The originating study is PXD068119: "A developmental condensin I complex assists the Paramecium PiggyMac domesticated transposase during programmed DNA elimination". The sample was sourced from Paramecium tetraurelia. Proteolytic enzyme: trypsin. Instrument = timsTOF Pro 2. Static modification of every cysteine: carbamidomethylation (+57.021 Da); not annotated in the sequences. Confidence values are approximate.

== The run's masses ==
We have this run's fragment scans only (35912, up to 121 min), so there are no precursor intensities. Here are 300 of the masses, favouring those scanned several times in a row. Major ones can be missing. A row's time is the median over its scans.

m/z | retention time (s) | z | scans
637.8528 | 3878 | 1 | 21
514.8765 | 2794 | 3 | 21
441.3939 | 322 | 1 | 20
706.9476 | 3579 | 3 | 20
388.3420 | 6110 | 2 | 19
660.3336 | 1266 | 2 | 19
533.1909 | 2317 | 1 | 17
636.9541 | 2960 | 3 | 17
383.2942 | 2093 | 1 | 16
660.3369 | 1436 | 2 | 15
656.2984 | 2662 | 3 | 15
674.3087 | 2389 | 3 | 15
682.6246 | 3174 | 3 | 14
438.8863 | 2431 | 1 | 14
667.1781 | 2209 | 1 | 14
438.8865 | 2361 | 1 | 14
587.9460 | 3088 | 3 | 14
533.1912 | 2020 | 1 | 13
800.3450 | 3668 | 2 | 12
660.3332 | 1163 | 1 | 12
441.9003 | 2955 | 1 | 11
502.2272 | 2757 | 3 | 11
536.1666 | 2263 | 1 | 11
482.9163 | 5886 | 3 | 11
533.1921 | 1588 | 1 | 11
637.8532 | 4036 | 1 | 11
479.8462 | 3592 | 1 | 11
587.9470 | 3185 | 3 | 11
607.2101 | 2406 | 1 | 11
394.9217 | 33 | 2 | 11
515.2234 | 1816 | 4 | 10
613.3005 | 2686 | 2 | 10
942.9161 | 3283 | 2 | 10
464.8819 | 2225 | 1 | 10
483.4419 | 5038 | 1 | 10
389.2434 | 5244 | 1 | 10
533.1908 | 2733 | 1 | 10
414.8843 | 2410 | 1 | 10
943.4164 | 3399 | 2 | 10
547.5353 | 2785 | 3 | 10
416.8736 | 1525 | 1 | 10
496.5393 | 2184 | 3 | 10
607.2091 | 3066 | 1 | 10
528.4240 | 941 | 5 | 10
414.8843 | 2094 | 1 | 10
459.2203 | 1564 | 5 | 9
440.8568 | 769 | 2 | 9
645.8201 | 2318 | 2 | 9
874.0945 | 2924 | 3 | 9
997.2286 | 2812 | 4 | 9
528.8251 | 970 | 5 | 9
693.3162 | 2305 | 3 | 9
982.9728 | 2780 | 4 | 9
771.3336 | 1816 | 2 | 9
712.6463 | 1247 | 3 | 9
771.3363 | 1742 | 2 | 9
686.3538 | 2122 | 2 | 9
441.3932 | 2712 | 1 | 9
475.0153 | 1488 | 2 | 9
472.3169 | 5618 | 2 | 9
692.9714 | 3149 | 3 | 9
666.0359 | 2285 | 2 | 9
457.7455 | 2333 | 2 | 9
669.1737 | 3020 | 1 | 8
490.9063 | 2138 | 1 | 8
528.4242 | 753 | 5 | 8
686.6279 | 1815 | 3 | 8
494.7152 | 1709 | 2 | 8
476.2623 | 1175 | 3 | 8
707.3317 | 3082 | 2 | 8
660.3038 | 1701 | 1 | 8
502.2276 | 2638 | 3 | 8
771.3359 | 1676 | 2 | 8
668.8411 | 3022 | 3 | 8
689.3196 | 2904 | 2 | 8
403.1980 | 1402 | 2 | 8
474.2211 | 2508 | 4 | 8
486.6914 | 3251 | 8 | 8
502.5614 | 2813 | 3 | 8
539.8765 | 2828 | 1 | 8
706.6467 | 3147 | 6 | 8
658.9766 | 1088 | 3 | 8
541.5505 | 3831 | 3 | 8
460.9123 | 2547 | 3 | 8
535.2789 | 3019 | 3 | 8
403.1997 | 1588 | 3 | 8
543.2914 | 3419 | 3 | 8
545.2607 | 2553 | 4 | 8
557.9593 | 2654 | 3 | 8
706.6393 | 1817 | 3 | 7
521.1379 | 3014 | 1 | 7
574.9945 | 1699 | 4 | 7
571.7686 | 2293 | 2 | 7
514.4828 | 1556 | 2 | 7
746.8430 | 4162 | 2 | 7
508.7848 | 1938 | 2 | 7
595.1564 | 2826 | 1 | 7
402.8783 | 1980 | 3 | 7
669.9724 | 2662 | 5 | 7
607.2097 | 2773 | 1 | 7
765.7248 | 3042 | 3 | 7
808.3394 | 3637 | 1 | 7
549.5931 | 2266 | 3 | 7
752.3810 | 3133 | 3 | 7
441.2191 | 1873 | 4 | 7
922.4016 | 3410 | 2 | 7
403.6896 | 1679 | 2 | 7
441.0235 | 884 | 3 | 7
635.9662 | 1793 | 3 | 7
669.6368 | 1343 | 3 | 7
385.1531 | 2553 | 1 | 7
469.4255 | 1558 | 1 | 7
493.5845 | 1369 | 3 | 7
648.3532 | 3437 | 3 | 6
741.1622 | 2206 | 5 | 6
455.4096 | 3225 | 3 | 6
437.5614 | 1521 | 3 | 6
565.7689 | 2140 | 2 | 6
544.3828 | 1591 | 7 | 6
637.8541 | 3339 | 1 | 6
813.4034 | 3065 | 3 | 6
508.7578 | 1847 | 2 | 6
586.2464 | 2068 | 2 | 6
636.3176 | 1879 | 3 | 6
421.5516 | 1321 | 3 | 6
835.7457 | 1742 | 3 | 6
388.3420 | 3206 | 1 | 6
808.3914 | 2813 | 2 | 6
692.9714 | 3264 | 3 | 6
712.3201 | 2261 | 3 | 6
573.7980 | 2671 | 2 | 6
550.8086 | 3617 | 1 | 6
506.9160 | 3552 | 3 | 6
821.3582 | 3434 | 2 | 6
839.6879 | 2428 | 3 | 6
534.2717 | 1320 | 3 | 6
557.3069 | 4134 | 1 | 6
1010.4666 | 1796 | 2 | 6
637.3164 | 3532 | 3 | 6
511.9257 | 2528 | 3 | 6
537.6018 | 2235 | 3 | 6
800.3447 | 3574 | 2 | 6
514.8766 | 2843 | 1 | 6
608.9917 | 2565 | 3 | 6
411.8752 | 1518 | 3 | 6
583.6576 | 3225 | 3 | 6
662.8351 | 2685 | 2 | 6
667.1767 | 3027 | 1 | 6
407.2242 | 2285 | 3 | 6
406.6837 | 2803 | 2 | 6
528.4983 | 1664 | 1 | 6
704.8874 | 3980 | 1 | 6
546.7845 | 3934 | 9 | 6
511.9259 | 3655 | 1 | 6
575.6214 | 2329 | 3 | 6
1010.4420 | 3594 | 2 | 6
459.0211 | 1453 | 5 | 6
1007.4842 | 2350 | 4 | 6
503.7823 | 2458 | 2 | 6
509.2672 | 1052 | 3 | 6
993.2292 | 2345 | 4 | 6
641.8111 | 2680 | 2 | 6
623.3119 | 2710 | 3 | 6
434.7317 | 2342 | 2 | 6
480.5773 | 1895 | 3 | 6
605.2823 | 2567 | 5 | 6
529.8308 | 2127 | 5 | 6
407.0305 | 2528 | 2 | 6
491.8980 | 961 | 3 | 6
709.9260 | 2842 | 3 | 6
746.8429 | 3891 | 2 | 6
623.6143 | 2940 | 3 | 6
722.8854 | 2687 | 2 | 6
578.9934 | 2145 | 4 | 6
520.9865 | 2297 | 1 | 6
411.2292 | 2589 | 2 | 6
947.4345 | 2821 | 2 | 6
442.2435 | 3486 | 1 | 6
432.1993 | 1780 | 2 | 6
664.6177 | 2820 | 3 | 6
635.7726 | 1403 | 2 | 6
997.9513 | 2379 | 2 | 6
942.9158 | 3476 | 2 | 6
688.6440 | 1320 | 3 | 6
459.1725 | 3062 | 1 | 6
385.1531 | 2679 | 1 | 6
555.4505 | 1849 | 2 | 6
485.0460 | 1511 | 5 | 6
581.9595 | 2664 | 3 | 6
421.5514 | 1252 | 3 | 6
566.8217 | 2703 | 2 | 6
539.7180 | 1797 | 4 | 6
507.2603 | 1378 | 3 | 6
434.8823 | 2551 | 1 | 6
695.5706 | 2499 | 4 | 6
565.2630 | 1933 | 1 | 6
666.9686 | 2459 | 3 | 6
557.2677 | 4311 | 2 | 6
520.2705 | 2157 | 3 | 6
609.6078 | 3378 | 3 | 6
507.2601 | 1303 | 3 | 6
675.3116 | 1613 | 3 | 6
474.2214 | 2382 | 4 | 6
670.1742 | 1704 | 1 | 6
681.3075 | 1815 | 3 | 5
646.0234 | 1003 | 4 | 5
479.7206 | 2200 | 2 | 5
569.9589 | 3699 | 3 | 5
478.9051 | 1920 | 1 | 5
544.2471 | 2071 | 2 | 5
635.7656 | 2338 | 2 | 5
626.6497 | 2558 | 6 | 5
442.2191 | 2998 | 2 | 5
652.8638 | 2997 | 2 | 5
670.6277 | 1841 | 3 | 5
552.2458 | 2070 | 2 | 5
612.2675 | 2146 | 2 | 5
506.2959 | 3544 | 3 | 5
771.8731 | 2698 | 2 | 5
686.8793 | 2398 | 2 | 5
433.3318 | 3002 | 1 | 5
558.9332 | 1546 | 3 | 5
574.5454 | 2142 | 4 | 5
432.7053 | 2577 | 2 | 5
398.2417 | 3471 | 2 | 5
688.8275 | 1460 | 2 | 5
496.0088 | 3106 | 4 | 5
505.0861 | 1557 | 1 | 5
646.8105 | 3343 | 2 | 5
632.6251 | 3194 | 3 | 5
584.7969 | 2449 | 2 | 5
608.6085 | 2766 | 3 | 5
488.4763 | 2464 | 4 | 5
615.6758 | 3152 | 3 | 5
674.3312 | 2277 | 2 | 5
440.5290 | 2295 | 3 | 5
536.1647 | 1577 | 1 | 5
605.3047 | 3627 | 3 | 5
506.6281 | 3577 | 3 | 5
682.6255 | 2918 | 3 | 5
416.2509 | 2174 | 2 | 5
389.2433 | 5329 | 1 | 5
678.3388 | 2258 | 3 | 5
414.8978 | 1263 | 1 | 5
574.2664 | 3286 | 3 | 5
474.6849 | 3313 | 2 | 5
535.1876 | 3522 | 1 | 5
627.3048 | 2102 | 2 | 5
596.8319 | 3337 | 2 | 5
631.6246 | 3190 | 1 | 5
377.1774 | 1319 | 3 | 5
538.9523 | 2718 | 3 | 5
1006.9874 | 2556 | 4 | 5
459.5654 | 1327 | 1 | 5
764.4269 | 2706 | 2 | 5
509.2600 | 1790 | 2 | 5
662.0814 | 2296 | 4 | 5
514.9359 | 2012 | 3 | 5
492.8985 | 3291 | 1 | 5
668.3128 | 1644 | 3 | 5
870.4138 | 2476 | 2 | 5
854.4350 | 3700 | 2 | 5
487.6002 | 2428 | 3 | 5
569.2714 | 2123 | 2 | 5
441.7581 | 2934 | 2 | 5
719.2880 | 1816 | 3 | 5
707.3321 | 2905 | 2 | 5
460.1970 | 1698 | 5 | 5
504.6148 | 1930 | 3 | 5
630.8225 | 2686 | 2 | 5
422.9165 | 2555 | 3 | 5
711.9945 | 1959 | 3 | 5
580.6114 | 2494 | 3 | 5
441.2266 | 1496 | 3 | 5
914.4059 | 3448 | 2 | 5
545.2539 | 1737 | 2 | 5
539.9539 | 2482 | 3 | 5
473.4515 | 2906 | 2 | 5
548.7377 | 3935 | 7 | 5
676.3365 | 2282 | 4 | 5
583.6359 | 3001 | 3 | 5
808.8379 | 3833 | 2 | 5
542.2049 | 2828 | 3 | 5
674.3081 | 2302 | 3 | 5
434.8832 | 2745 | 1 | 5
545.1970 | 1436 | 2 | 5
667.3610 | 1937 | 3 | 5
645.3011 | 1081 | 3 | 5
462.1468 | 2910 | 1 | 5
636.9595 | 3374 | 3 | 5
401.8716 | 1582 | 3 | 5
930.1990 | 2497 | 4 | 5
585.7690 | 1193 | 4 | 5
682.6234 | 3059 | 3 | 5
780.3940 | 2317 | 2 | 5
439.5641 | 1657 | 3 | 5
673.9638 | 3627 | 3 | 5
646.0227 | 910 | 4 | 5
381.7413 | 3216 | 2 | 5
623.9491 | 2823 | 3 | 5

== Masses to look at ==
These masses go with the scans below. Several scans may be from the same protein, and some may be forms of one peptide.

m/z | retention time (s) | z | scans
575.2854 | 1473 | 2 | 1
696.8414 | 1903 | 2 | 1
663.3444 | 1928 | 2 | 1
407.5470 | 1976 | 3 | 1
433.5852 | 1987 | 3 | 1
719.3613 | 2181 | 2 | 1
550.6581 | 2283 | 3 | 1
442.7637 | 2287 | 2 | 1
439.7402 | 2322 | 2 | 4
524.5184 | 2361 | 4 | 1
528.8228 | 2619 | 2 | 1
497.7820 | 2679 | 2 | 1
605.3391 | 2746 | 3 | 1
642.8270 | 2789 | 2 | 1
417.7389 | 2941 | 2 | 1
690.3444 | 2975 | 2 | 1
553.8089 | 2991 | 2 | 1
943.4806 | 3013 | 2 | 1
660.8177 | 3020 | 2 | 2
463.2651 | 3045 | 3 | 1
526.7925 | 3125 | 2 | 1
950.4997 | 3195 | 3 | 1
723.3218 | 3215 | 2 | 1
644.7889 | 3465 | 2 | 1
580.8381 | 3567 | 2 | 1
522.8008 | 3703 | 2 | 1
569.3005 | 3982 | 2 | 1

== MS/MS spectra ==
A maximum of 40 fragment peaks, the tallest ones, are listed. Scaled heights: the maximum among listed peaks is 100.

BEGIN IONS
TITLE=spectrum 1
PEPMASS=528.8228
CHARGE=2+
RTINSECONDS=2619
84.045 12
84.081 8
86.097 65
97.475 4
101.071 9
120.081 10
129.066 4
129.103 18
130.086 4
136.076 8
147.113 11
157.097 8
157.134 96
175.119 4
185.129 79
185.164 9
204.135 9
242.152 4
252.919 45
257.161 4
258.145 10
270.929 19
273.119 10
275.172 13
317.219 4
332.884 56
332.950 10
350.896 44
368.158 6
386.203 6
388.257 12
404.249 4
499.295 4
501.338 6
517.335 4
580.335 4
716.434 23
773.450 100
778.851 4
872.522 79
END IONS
Explained peaks:
ion	m/z
y1	147.113
y2	275.172
y3	388.257
y4	501.338
y6	716.434
y7	773.450
y8	872.522
b2	185.129
y1-H2O	129.103
y1-NH3	130.086
y2-H2O	257.161
y2-NH3	258.145
a2	157.134
internal VG	157.097
internal QL	242.152
internal GSQ	273.119
internal GSQL	386.203
imm Q-NH3	84.045
imm K-NH3	84.081
imm L/I	86.097
imm Q	101.071
Match: ALVGSQLLQK - 0.95
Source protein: BZIP domain-containing protein (GSPATT00018120001, A0DL86)

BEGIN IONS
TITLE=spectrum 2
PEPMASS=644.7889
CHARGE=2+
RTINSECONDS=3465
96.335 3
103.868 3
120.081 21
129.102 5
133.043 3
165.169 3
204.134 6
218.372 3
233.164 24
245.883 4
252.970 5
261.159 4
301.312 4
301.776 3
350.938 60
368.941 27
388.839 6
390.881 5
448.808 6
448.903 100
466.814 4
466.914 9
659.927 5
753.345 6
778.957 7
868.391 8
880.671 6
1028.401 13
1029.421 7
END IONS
Explained peaks:
ion	m/z
y2	204.134
y7	868.391
y8	1028.401
b2	261.159
y1-H2O	129.102
a2	233.164
imm F	120.081
imm C(cam)	133.043
Match: LFCDECFLGK - 0.90
Source protein: TLDc domain-containing protein (PTMB.272, Q6BFV0)

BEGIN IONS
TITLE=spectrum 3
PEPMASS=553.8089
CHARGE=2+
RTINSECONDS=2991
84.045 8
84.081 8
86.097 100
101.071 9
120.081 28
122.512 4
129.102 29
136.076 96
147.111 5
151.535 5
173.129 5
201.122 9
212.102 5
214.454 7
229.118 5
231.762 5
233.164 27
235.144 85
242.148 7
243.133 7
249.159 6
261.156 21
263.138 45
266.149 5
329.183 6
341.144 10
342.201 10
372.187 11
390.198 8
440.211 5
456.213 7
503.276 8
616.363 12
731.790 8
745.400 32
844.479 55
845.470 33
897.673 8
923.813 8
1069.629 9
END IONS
Explained peaks:
ion	m/z
y1	147.111
y2	261.156
y3	390.198
y4	503.276
y5	616.363
y6	745.400
y7	844.479
b2	263.138
y1-H2O	129.102
y3-H2O	372.187
a2	235.144
internal VE-CO	201.122
internal VE	229.118
internal EL	243.133
internal VEL	342.201
imm E-H2O	84.045
imm K-NH3	84.081
imm L/I	86.097
imm Y	136.076
Match: VYVELLENK - 0.99
Source protein: BZIP domain-containing protein (GSPATT00018120001, A0DL86)

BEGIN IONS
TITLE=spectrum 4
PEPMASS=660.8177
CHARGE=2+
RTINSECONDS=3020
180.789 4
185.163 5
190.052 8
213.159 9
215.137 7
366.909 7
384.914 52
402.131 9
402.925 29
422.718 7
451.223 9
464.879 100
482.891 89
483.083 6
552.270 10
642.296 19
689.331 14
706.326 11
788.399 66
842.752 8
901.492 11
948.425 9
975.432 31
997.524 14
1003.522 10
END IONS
Explained peaks:
ion	m/z
y3	451.223
y4	552.270
y5	689.331
y6	788.399
y7	901.492
b1	190.052
b3-H2O	402.131
Match: [Acetyl]-M[Oxidation]ETIVHTFER - 0.99
Source protein: Uncharacterized protein (GSPATT00024842001, A0E9Z4)

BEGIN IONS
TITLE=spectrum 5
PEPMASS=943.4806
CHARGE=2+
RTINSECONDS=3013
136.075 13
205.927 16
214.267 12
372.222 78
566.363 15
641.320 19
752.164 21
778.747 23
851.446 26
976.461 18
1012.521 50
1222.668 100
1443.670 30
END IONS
Explained peaks:
ion	m/z
y3	372.222
y9	1012.521
y11	1222.668
imm Y	136.075
Match: SVGYQEPLPESEVVPQK - 0.60; or anything else - 0.40
Source protein: DNA/RNA-binding protein Alba-like domain-containing protein (GSPATT00000661001, A0CJI3), if the peptide is right

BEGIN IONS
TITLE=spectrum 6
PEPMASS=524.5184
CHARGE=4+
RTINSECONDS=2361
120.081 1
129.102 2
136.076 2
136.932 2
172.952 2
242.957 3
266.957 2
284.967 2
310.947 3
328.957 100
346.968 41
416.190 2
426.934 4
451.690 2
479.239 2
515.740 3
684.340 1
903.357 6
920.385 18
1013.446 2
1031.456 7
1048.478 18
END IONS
Explained peaks: no assignments
Match: none found

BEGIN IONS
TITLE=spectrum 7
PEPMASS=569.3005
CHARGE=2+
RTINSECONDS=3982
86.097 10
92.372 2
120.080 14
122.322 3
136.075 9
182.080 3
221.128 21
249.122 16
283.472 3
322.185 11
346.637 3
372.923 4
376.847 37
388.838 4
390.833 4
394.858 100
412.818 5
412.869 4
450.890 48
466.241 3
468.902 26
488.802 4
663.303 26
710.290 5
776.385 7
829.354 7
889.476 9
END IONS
Explained peaks:
ion	m/z
y2	322.185
y5	663.303
y6	776.385
y7	889.476
b2	249.122
a2	221.128
imm L/I	86.097
imm F	120.080
Match: TFIIPEDFR - 0.50; or TFILPEDFR - 0.50
Source protein: DM10 domain-containing protein (GSPATT00034140001, A0C1J6)

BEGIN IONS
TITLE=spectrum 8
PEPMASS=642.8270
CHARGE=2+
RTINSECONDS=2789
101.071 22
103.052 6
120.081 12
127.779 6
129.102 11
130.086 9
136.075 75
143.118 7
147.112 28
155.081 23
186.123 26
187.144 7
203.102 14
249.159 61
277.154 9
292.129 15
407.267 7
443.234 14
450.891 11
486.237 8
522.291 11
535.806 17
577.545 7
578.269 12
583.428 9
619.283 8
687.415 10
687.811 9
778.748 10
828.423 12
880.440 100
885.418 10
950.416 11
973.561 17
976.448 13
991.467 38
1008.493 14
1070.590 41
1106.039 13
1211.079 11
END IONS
Explained peaks:
ion	m/z
y1	147.112
y3	407.267
y4	522.291
y8	880.440
y9	1008.493
b2	277.154
y1-H2O	129.102
y1-NH3	130.086
y9-NH3	991.467
a2	249.159
internal YQ	292.129
imm Q	101.071
imm F	120.081
imm Y	136.075
Match: IYQGTAEDFIK - 0.99
Source protein: TLDc domain-containing protein (PTMB.272, Q6BFV0)

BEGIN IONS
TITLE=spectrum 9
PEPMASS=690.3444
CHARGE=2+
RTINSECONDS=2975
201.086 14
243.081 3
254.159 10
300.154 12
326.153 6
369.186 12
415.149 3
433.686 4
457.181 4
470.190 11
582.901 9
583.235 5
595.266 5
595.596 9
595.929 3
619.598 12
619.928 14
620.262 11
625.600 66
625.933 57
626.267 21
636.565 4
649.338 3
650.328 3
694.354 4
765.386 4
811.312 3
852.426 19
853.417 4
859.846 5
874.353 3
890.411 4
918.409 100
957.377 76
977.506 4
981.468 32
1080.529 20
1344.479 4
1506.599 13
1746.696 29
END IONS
Explained peaks:
ion	m/z
y5	694.354
y6	765.386
y7	852.426
y8	981.468
y9	1080.529
b2	201.086
b3	300.154
Match: EAVVESALENYR - 0.99
Source protein: DM10 domain-containing protein (GSPATT00034140001, A0C1J6)

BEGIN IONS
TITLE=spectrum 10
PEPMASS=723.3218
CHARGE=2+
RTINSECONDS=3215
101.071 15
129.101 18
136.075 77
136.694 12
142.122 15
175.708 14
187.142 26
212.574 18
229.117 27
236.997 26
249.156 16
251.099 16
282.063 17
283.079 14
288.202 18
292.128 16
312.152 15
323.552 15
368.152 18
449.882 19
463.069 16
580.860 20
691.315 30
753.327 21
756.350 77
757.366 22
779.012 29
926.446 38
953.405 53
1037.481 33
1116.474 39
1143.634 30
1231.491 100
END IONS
Explained peaks:
ion	m/z
y2	288.202
y5	691.315
y7	953.405
y8	1116.474
y9	1231.491
b3-H2O	312.152
a2	187.142
imm Q	101.071
imm Y	136.075
Match: ITDYFDCQDLR - 0.99
Source protein: TLDc domain-containing protein (PTMB.272, Q6BFV0)

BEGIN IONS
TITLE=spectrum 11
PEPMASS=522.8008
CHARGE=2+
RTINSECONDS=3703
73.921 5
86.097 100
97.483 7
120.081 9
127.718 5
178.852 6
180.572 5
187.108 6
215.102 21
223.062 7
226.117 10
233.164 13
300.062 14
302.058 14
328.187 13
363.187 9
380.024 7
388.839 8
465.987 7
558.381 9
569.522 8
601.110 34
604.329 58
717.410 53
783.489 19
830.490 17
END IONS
Explained peaks:
ion	m/z
y3	363.187
y6	604.329
y7	717.410
y8	830.490
b2	215.102
b3	328.187
a2	187.108
imm L/I	86.097
Match: VDILGALSEK - 0.90
Source protein: VWFA domain-containing protein (GSPATT00039590001, A0DLP1)

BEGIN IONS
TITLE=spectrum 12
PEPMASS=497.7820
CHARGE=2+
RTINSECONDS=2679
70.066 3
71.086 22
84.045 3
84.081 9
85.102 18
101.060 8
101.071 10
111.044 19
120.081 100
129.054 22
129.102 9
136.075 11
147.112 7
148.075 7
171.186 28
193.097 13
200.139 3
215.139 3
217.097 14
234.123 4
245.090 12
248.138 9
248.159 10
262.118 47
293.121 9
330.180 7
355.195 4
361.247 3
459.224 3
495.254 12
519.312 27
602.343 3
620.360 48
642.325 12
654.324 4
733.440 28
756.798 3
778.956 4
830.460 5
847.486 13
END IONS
Explained peaks:
ion	m/z
y1	147.112
y2	248.159
y3	361.247
y5	519.312
y6	620.360
y7	733.440
y8	847.486
b2	262.118
y1-H2O	129.102
y6-H2O	602.343
y8-NH3	830.460
b2-NH3	245.090
b4-NH3	459.224
a2	234.123
internal IT	215.139
imm K-NH3	84.081
imm F	120.081
Match: FNITGTLTK - 0.99
Source protein: F-actin-capping protein subunit beta (GSPATT00025727001, A0EDL6)

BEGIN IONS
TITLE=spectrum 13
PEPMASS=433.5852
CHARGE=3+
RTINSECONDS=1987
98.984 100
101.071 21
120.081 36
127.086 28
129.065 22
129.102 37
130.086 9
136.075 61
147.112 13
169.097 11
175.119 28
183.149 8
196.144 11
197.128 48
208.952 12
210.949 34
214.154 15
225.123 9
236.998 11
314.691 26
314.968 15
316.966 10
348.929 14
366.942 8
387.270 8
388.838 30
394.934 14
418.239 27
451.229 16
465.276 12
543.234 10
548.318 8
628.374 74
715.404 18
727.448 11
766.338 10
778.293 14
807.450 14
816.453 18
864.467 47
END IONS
Explained peaks:
ion	m/z
y1	175.119
y3	418.239
y5	628.374
y5 2+	314.691
y6	715.404
y7	816.453
y8 2+	465.276
b2-NH3	225.123
a1	101.071
a2	214.154
Match: QIQLTSPIKDR - 0.99
Source protein: Uncharacterized protein (GSPATT00024842001, A0E9Z4)

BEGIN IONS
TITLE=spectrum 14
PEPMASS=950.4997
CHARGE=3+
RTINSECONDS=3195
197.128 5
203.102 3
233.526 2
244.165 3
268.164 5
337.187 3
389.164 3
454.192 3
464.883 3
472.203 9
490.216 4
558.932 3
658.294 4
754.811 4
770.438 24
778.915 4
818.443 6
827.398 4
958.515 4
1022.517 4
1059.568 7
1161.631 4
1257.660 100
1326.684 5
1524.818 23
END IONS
Explained peaks:
ion	m/z
y2	244.165
y8	770.438
y10	958.515
y11	1059.568
y13	1257.660
y16	1524.818
b2	203.102
b4	389.164
b5	490.216
b7	658.294
b11	1022.517
b5-H2O	472.203
internal PV	197.128
internal APV	268.164
internal PAPA	337.187
Match: TTDATPAPAPVTTTPVAPTTSTPVAASTPK - 0.90
Source protein: H15 domain-containing protein (GSPATT00035813001, A0C7B6)

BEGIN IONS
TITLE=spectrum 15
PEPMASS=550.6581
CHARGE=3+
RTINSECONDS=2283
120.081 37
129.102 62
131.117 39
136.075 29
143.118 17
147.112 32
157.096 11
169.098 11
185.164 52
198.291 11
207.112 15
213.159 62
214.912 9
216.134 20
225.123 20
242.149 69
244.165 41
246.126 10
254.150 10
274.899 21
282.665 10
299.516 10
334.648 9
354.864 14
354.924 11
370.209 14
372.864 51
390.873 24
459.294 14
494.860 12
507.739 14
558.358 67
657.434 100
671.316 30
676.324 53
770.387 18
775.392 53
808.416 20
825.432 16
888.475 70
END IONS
Explained peaks:
ion	m/z
y1	147.112
y2	244.165
y4	459.294
y5	558.358
y6	657.434
b2	242.149
b3	370.209
b7	825.432
y1-H2O	129.102
b2-NH3	225.123
b7-NH3	808.416
Match: IQQLIDNPAVVSKPK - 0.99
Source protein: BZIP domain-containing protein (GSPATT00018120001, A0DL86)

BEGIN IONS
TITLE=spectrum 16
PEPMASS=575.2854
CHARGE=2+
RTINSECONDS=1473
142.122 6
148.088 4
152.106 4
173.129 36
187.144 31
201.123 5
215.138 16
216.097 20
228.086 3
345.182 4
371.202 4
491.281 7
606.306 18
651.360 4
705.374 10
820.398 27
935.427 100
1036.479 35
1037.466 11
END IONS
Explained peaks:
ion	m/z
y5	491.281
y6	606.306
y7	705.374
y8	820.398
y9	935.427
y10	1036.479
b2	215.138
a2	187.144
Match: LTDDVDTSGVK - 0.99
Source protein: Uncharacterized protein (GSPATT00024842001, A0E9Z4)

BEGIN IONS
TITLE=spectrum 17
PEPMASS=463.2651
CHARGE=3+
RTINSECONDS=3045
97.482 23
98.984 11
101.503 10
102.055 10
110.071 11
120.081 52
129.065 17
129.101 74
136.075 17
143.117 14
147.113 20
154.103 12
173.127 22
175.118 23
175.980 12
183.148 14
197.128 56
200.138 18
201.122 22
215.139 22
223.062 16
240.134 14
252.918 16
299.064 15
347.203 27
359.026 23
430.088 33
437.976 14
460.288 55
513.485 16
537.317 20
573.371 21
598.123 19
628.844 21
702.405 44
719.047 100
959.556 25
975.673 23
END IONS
Explained peaks:
ion	m/z
y1	175.118
y3	347.203
y4	460.288
y5	573.371
y6	702.405
y8	959.556
b2	201.122
y11-H2O 2+	628.844
a2	173.127
imm E	102.055
Match: LSDIEKEILTAR - 0.99
Source protein: Uncharacterized protein (GSPATT00024842001, A0E9Z4)

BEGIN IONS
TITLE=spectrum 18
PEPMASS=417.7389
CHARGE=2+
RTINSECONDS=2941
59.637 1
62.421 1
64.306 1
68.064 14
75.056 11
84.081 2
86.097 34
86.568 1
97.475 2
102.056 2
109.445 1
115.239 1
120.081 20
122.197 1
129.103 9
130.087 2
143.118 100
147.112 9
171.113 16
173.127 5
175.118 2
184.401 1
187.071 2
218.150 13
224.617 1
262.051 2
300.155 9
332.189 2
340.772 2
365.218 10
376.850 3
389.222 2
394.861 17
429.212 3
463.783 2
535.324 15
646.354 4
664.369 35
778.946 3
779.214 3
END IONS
Explained peaks:
ion	m/z
y1	147.112
y2	218.150
y3	365.218
y5	535.324
y6	664.369
b2	171.113
b3	300.155
y1-H2O	129.103
y1-NH3	130.087
y6-H2O	646.354
a2	143.118
internal EG	187.071
imm K-NH3	84.081
imm L/I	86.097
imm E	102.056
imm F	120.081
Match: GIEGLFAK - 0.90
Source protein: Dihydrolipoyl dehydrogenase (GSPATT00025706001, A0EDJ6)

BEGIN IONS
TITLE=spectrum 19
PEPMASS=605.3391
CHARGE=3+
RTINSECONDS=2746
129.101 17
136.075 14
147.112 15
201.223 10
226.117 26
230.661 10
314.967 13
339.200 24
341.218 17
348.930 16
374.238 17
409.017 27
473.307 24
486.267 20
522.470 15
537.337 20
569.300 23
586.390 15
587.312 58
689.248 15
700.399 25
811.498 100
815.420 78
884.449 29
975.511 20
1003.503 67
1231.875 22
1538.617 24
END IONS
Explained peaks:
ion	m/z
y1	147.112
y3	374.238
y4	473.307
y5	586.390
y7	811.498
b4	486.267
b5	587.312
b6	700.399
b7	815.420
b9	1003.503
y1-H2O	129.101
b5-H2O	569.300
b8-H2O	884.449
a9	975.511
internal PQ	226.117
internal PQI	339.200
internal QIV	341.218
internal PQIVV	537.337
Match: RSELTIDSTPQIVVQK - 0.99
Source protein: FAM192A/Fyv6 N-terminal domain-containing protein (GSPATT00028415001, A0BFR3)

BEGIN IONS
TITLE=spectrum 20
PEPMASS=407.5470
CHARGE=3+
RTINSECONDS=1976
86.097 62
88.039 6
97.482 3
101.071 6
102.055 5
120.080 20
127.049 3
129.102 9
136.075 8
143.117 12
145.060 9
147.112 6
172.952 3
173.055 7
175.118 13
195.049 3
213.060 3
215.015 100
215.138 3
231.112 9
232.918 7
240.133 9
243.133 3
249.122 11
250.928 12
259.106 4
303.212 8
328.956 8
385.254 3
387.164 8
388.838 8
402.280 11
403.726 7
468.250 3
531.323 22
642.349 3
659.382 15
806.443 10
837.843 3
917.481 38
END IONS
Explained peaks:
ion	m/z
y1	175.118
y2	303.212
y3	402.280
y4	531.323
y5	659.382
y6	806.443
y6 2+	403.726
y7 2+	468.250
b2	173.055
y3-NH3	385.254
y5-NH3	642.349
y7-H2O	917.481
a1	88.039
a2	145.060
internal LE-CO	215.138
internal LE	243.133
imm L/I	86.097
imm Q	101.071
imm E	102.055
imm F	120.080
Match: DGLEFQEVKR - 0.99
Source protein: FAM192A/Fyv6 N-terminal domain-containing protein (GSPATT00028415001, A0BFR3)

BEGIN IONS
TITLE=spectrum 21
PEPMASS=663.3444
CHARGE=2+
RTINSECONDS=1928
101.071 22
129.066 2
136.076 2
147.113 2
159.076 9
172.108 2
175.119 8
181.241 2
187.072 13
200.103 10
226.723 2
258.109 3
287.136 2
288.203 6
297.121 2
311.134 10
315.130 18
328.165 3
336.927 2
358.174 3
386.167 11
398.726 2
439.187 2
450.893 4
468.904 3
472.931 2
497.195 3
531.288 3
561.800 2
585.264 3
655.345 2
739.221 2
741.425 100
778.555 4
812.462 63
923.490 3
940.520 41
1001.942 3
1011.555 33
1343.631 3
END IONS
Explained peaks:
ion	m/z
y1	175.119
y2	288.203
y4	531.288
y6	741.425
y7	812.462
y8	940.520
y9	1011.555
b2	187.072
b3	315.130
b4	386.167
b6	585.264
y8-NH3	923.490
y10-NH3 2+	561.800
b3-H2O	297.121
b5-NH3	497.195
a2	159.076
a3	287.136
a4	358.174
internal QA-CO	172.108
internal QA	200.103
internal EQ	258.109
imm Q	101.071
Match: GEQAQAPINEIR - 0.99
Source protein: DNA/RNA-binding protein Alba-like domain-containing protein (GSPATT00000661001, A0CJI3)

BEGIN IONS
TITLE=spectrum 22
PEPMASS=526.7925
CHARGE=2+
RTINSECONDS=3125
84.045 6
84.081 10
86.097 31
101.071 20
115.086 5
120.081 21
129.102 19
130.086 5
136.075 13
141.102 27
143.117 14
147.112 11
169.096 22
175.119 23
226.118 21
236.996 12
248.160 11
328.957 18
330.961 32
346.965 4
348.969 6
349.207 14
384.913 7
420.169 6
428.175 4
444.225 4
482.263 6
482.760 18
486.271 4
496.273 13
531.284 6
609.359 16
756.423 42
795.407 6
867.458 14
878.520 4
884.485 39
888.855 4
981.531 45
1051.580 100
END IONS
Explained peaks:
ion	m/z
y1	147.112
y2	248.160
y3	349.207
y4	496.273
y5	609.359
y6	756.423
y7	884.485
y8	981.531
b2	169.096
b4	444.225
y1-H2O	129.102
y1-NH3	130.086
y7-NH3	867.458
y8-H2O 2+	482.263
y8-NH3 2+	482.760
a2	141.102
internal PQ	226.118
internal PQFL	486.271
imm Q-NH3	84.045
imm K-NH3	84.081
imm L/I	86.097
imm Q	101.071
imm F	120.081
Match: APQFLFTTK - 0.99
Source protein: UBC core domain-containing protein (GSPATT00013520001, A0D4V6)

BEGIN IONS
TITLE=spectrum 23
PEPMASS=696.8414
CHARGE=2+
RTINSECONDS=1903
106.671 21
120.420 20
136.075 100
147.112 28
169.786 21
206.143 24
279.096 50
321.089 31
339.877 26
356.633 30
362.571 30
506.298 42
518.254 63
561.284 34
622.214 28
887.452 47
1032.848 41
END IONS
Explained peaks:
ion	m/z
y1	147.112
y5	518.254
y8	887.452
b2	279.096
imm Y	136.075
Match: YDVQQQIAADNK - 0.90
Source protein: Uncharacterized protein (GSPATT00024842001, A0E9Z4)

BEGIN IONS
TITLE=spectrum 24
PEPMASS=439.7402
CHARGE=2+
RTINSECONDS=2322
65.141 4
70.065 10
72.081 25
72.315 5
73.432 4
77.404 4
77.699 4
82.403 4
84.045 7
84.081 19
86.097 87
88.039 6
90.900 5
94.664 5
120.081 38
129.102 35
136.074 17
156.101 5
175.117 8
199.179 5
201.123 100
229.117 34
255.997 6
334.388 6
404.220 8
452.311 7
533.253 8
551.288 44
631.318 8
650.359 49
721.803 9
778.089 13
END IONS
Explained peaks:
ion	m/z
y1	175.117
y3	404.220
y4	551.288
y5	650.359
b2	229.117
a1	88.039
a2	201.123
imm V	72.081
imm Q-NH3	84.045
imm L/I	86.097
imm F	120.081
Match: DIVFQTR - 0.90
Source protein: F-actin-capping protein subunit beta (GSPATT00025727001, A0EDL6)

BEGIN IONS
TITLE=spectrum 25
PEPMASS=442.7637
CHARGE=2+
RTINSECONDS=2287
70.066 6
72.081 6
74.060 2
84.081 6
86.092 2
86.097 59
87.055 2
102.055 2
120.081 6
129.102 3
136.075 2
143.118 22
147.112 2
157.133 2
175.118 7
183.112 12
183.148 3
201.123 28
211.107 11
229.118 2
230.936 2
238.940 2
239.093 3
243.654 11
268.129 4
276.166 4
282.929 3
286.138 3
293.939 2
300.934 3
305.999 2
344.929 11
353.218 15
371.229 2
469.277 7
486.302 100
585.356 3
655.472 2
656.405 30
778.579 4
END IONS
Explained peaks:
ion	m/z
y1	175.118
y2	276.166
y4	486.302
y4 2+	243.654
y6	656.405
b2	229.118
b3	286.138
y4-NH3	469.277
b2-H2O	211.107
b3-H2O	268.129
a1	102.055
a2	201.123
imm P	70.066
imm V	72.081
imm T	74.060
imm L/I	86.097
Match: EVGIPITR - 0.95
Source protein: DNA-directed RNA polymerase RpoA/D/Rpb3-type domain-containing protein (GSPATT00017176001, A0DID7)

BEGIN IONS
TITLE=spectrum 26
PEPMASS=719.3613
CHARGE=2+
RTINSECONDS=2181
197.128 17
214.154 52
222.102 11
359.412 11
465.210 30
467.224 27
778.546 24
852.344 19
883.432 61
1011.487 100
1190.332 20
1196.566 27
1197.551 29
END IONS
Explained peaks:
ion	m/z
y4	465.210
y8	883.432
y10	1011.487
y12	1196.566
b5-NH3	467.224
a2	214.154
Match: QIGQGAYGVVCSAK - 0.90
Source protein: Mitogen-activated protein kinase (GSPATT00023571001, A0E527)

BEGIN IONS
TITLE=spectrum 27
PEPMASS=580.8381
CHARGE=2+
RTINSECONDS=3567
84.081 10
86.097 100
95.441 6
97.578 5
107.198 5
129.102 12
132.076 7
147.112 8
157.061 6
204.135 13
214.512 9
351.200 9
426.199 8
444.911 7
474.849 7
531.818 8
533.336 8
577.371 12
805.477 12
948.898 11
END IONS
Explained peaks:
ion	m/z
y1	147.112
y2	204.135
y3	351.200
y5	577.371
y7	805.477
y1-H2O	129.102
imm K-NH3	84.081
imm L/I	86.097
Match: INQDIIIFGK - 0.99
Source protein: a variant or close relative of DM10 domain-containing protein (GSPATT00034140001, A0C1J6)

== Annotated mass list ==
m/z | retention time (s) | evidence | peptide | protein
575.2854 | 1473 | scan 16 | LTDDVDTSGVK | Uncharacterized protein (A0E9Z4)
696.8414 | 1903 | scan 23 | YDVQQQIAADNK | Uncharacterized protein (A0E9Z4)
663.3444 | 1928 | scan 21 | GEQAQAPINEIR | DNA/RNA-binding protein Alba-like domain-containing protein (A0CJI3)
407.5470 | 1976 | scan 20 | DGLEFQEVKR | FAM192A/Fyv6 N-terminal domain-containing protein (A0BFR3)
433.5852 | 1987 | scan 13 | QIQLTSPIKDR | Uncharacterized protein (A0E9Z4)
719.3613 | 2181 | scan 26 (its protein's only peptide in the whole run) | QIGQGAYGVVCSAK | Mitogen-activated protein kinase (A0E527) (rests on one peptide)
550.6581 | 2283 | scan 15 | IQQLIDNPAVVSKPK | BZIP domain-containing protein (A0DL86)
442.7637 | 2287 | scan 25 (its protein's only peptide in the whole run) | EVGIPITR | DNA-directed RNA polymerase RpoA/D/Rpb3-type domain-containing protein (A0DID7) (rests on one peptide)
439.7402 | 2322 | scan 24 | DIVFQTR | F-actin-capping protein subunit beta (A0EDL6)
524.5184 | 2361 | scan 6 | unknown | -
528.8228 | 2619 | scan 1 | ALVGSQLLQK | BZIP domain-containing protein (A0DL86)
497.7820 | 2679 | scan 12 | FNITGTLTK | F-actin-capping protein subunit beta (A0EDL6)
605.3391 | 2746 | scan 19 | RSELTIDSTPQIVVQK | FAM192A/Fyv6 N-terminal domain-containing protein (A0BFR3)
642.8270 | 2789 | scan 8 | IYQGTAEDFIK | PTMB.272
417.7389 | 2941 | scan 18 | GIEGLFAK | Dihydrolipoyl dehydrogenase (A0EDJ6)
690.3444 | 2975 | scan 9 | EAVVESALENYR | DM10 domain-containing protein (A0C1J6)
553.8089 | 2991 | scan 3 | VYVELLENK | BZIP domain-containing protein (A0DL86)
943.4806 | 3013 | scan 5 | SVGYQEPLPESEVVPQK (uncertain) | DNA/RNA-binding protein Alba-like domain-containing protein (A0CJI3), if the peptide is right
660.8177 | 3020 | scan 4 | [Acetyl]-M[Oxidation]ETIVHTFER | Uncharacterized protein (A0E9Z4)
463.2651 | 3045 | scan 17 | LSDIEKEILTAR | Uncharacterized protein (A0E9Z4)
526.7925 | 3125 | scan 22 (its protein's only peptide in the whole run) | APQFLFTTK | UBC core domain-containing protein (A0D4V6) (rests on one peptide)
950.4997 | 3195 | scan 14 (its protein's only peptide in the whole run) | TTDATPAPAPVTTTPVAPTTSTPVAASTPK | H15 domain-containing protein (A0C7B6) (rests on one peptide)
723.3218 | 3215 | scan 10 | ITDYFDCQDLR | PTMB.272
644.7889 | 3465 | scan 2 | LFCDECFLGK | PTMB.272
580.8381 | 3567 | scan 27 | INQDIIIFGK | a variant or close relative of DM10 domain-containing protein (A0C1J6)
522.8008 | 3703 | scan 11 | VDILGALSEK | VWFA domain-containing protein (A0DLP1)
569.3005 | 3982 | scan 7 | TFIIPEDFR (I or L uncertain) | DM10 domain-containing protein (A0C1J6)

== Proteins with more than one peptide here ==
- Scans 1, 3 and 15: 3 peptides of BZIP domain-containing protein (GSPATT00018120001, A0DL86). These scans cover residues 63-72, 102-116 and 151-159 of its 322 residues.
- Scans 2, 8 and 10: 3 peptides of TLDc domain-containing protein (PTMB.272, Q6BFV0). These scans cover residues 41-50, 144-154 and 249-259 of its 494 residues.
- Scans 4, 13, 16, 17 and 23: 5 peptides of Uncharacterized protein (GSPATT00024842001, A0E9Z4). These scans cover residues 1-10, 147-169, 203-214 and 230-240 of its 256 residues.
- Scans 7, 9 and 27: 3 peptides of DM10 domain-containing protein (GSPATT00034140001, A0C1J6) or of its close relatives.
- Scans 12 and 24: 2 peptides of F-actin-capping protein subunit beta (GSPATT00025727001, A0EDL6). These scans cover residues 189-197 and 245-251 of its 275 residues.
- Scans 19 and 20: 2 peptides of FAM192A/Fyv6 N-terminal domain-containing protein (GSPATT00028415001, A0BFR3). These scans cover residues 15-24 and 133-148 of its 236 residues.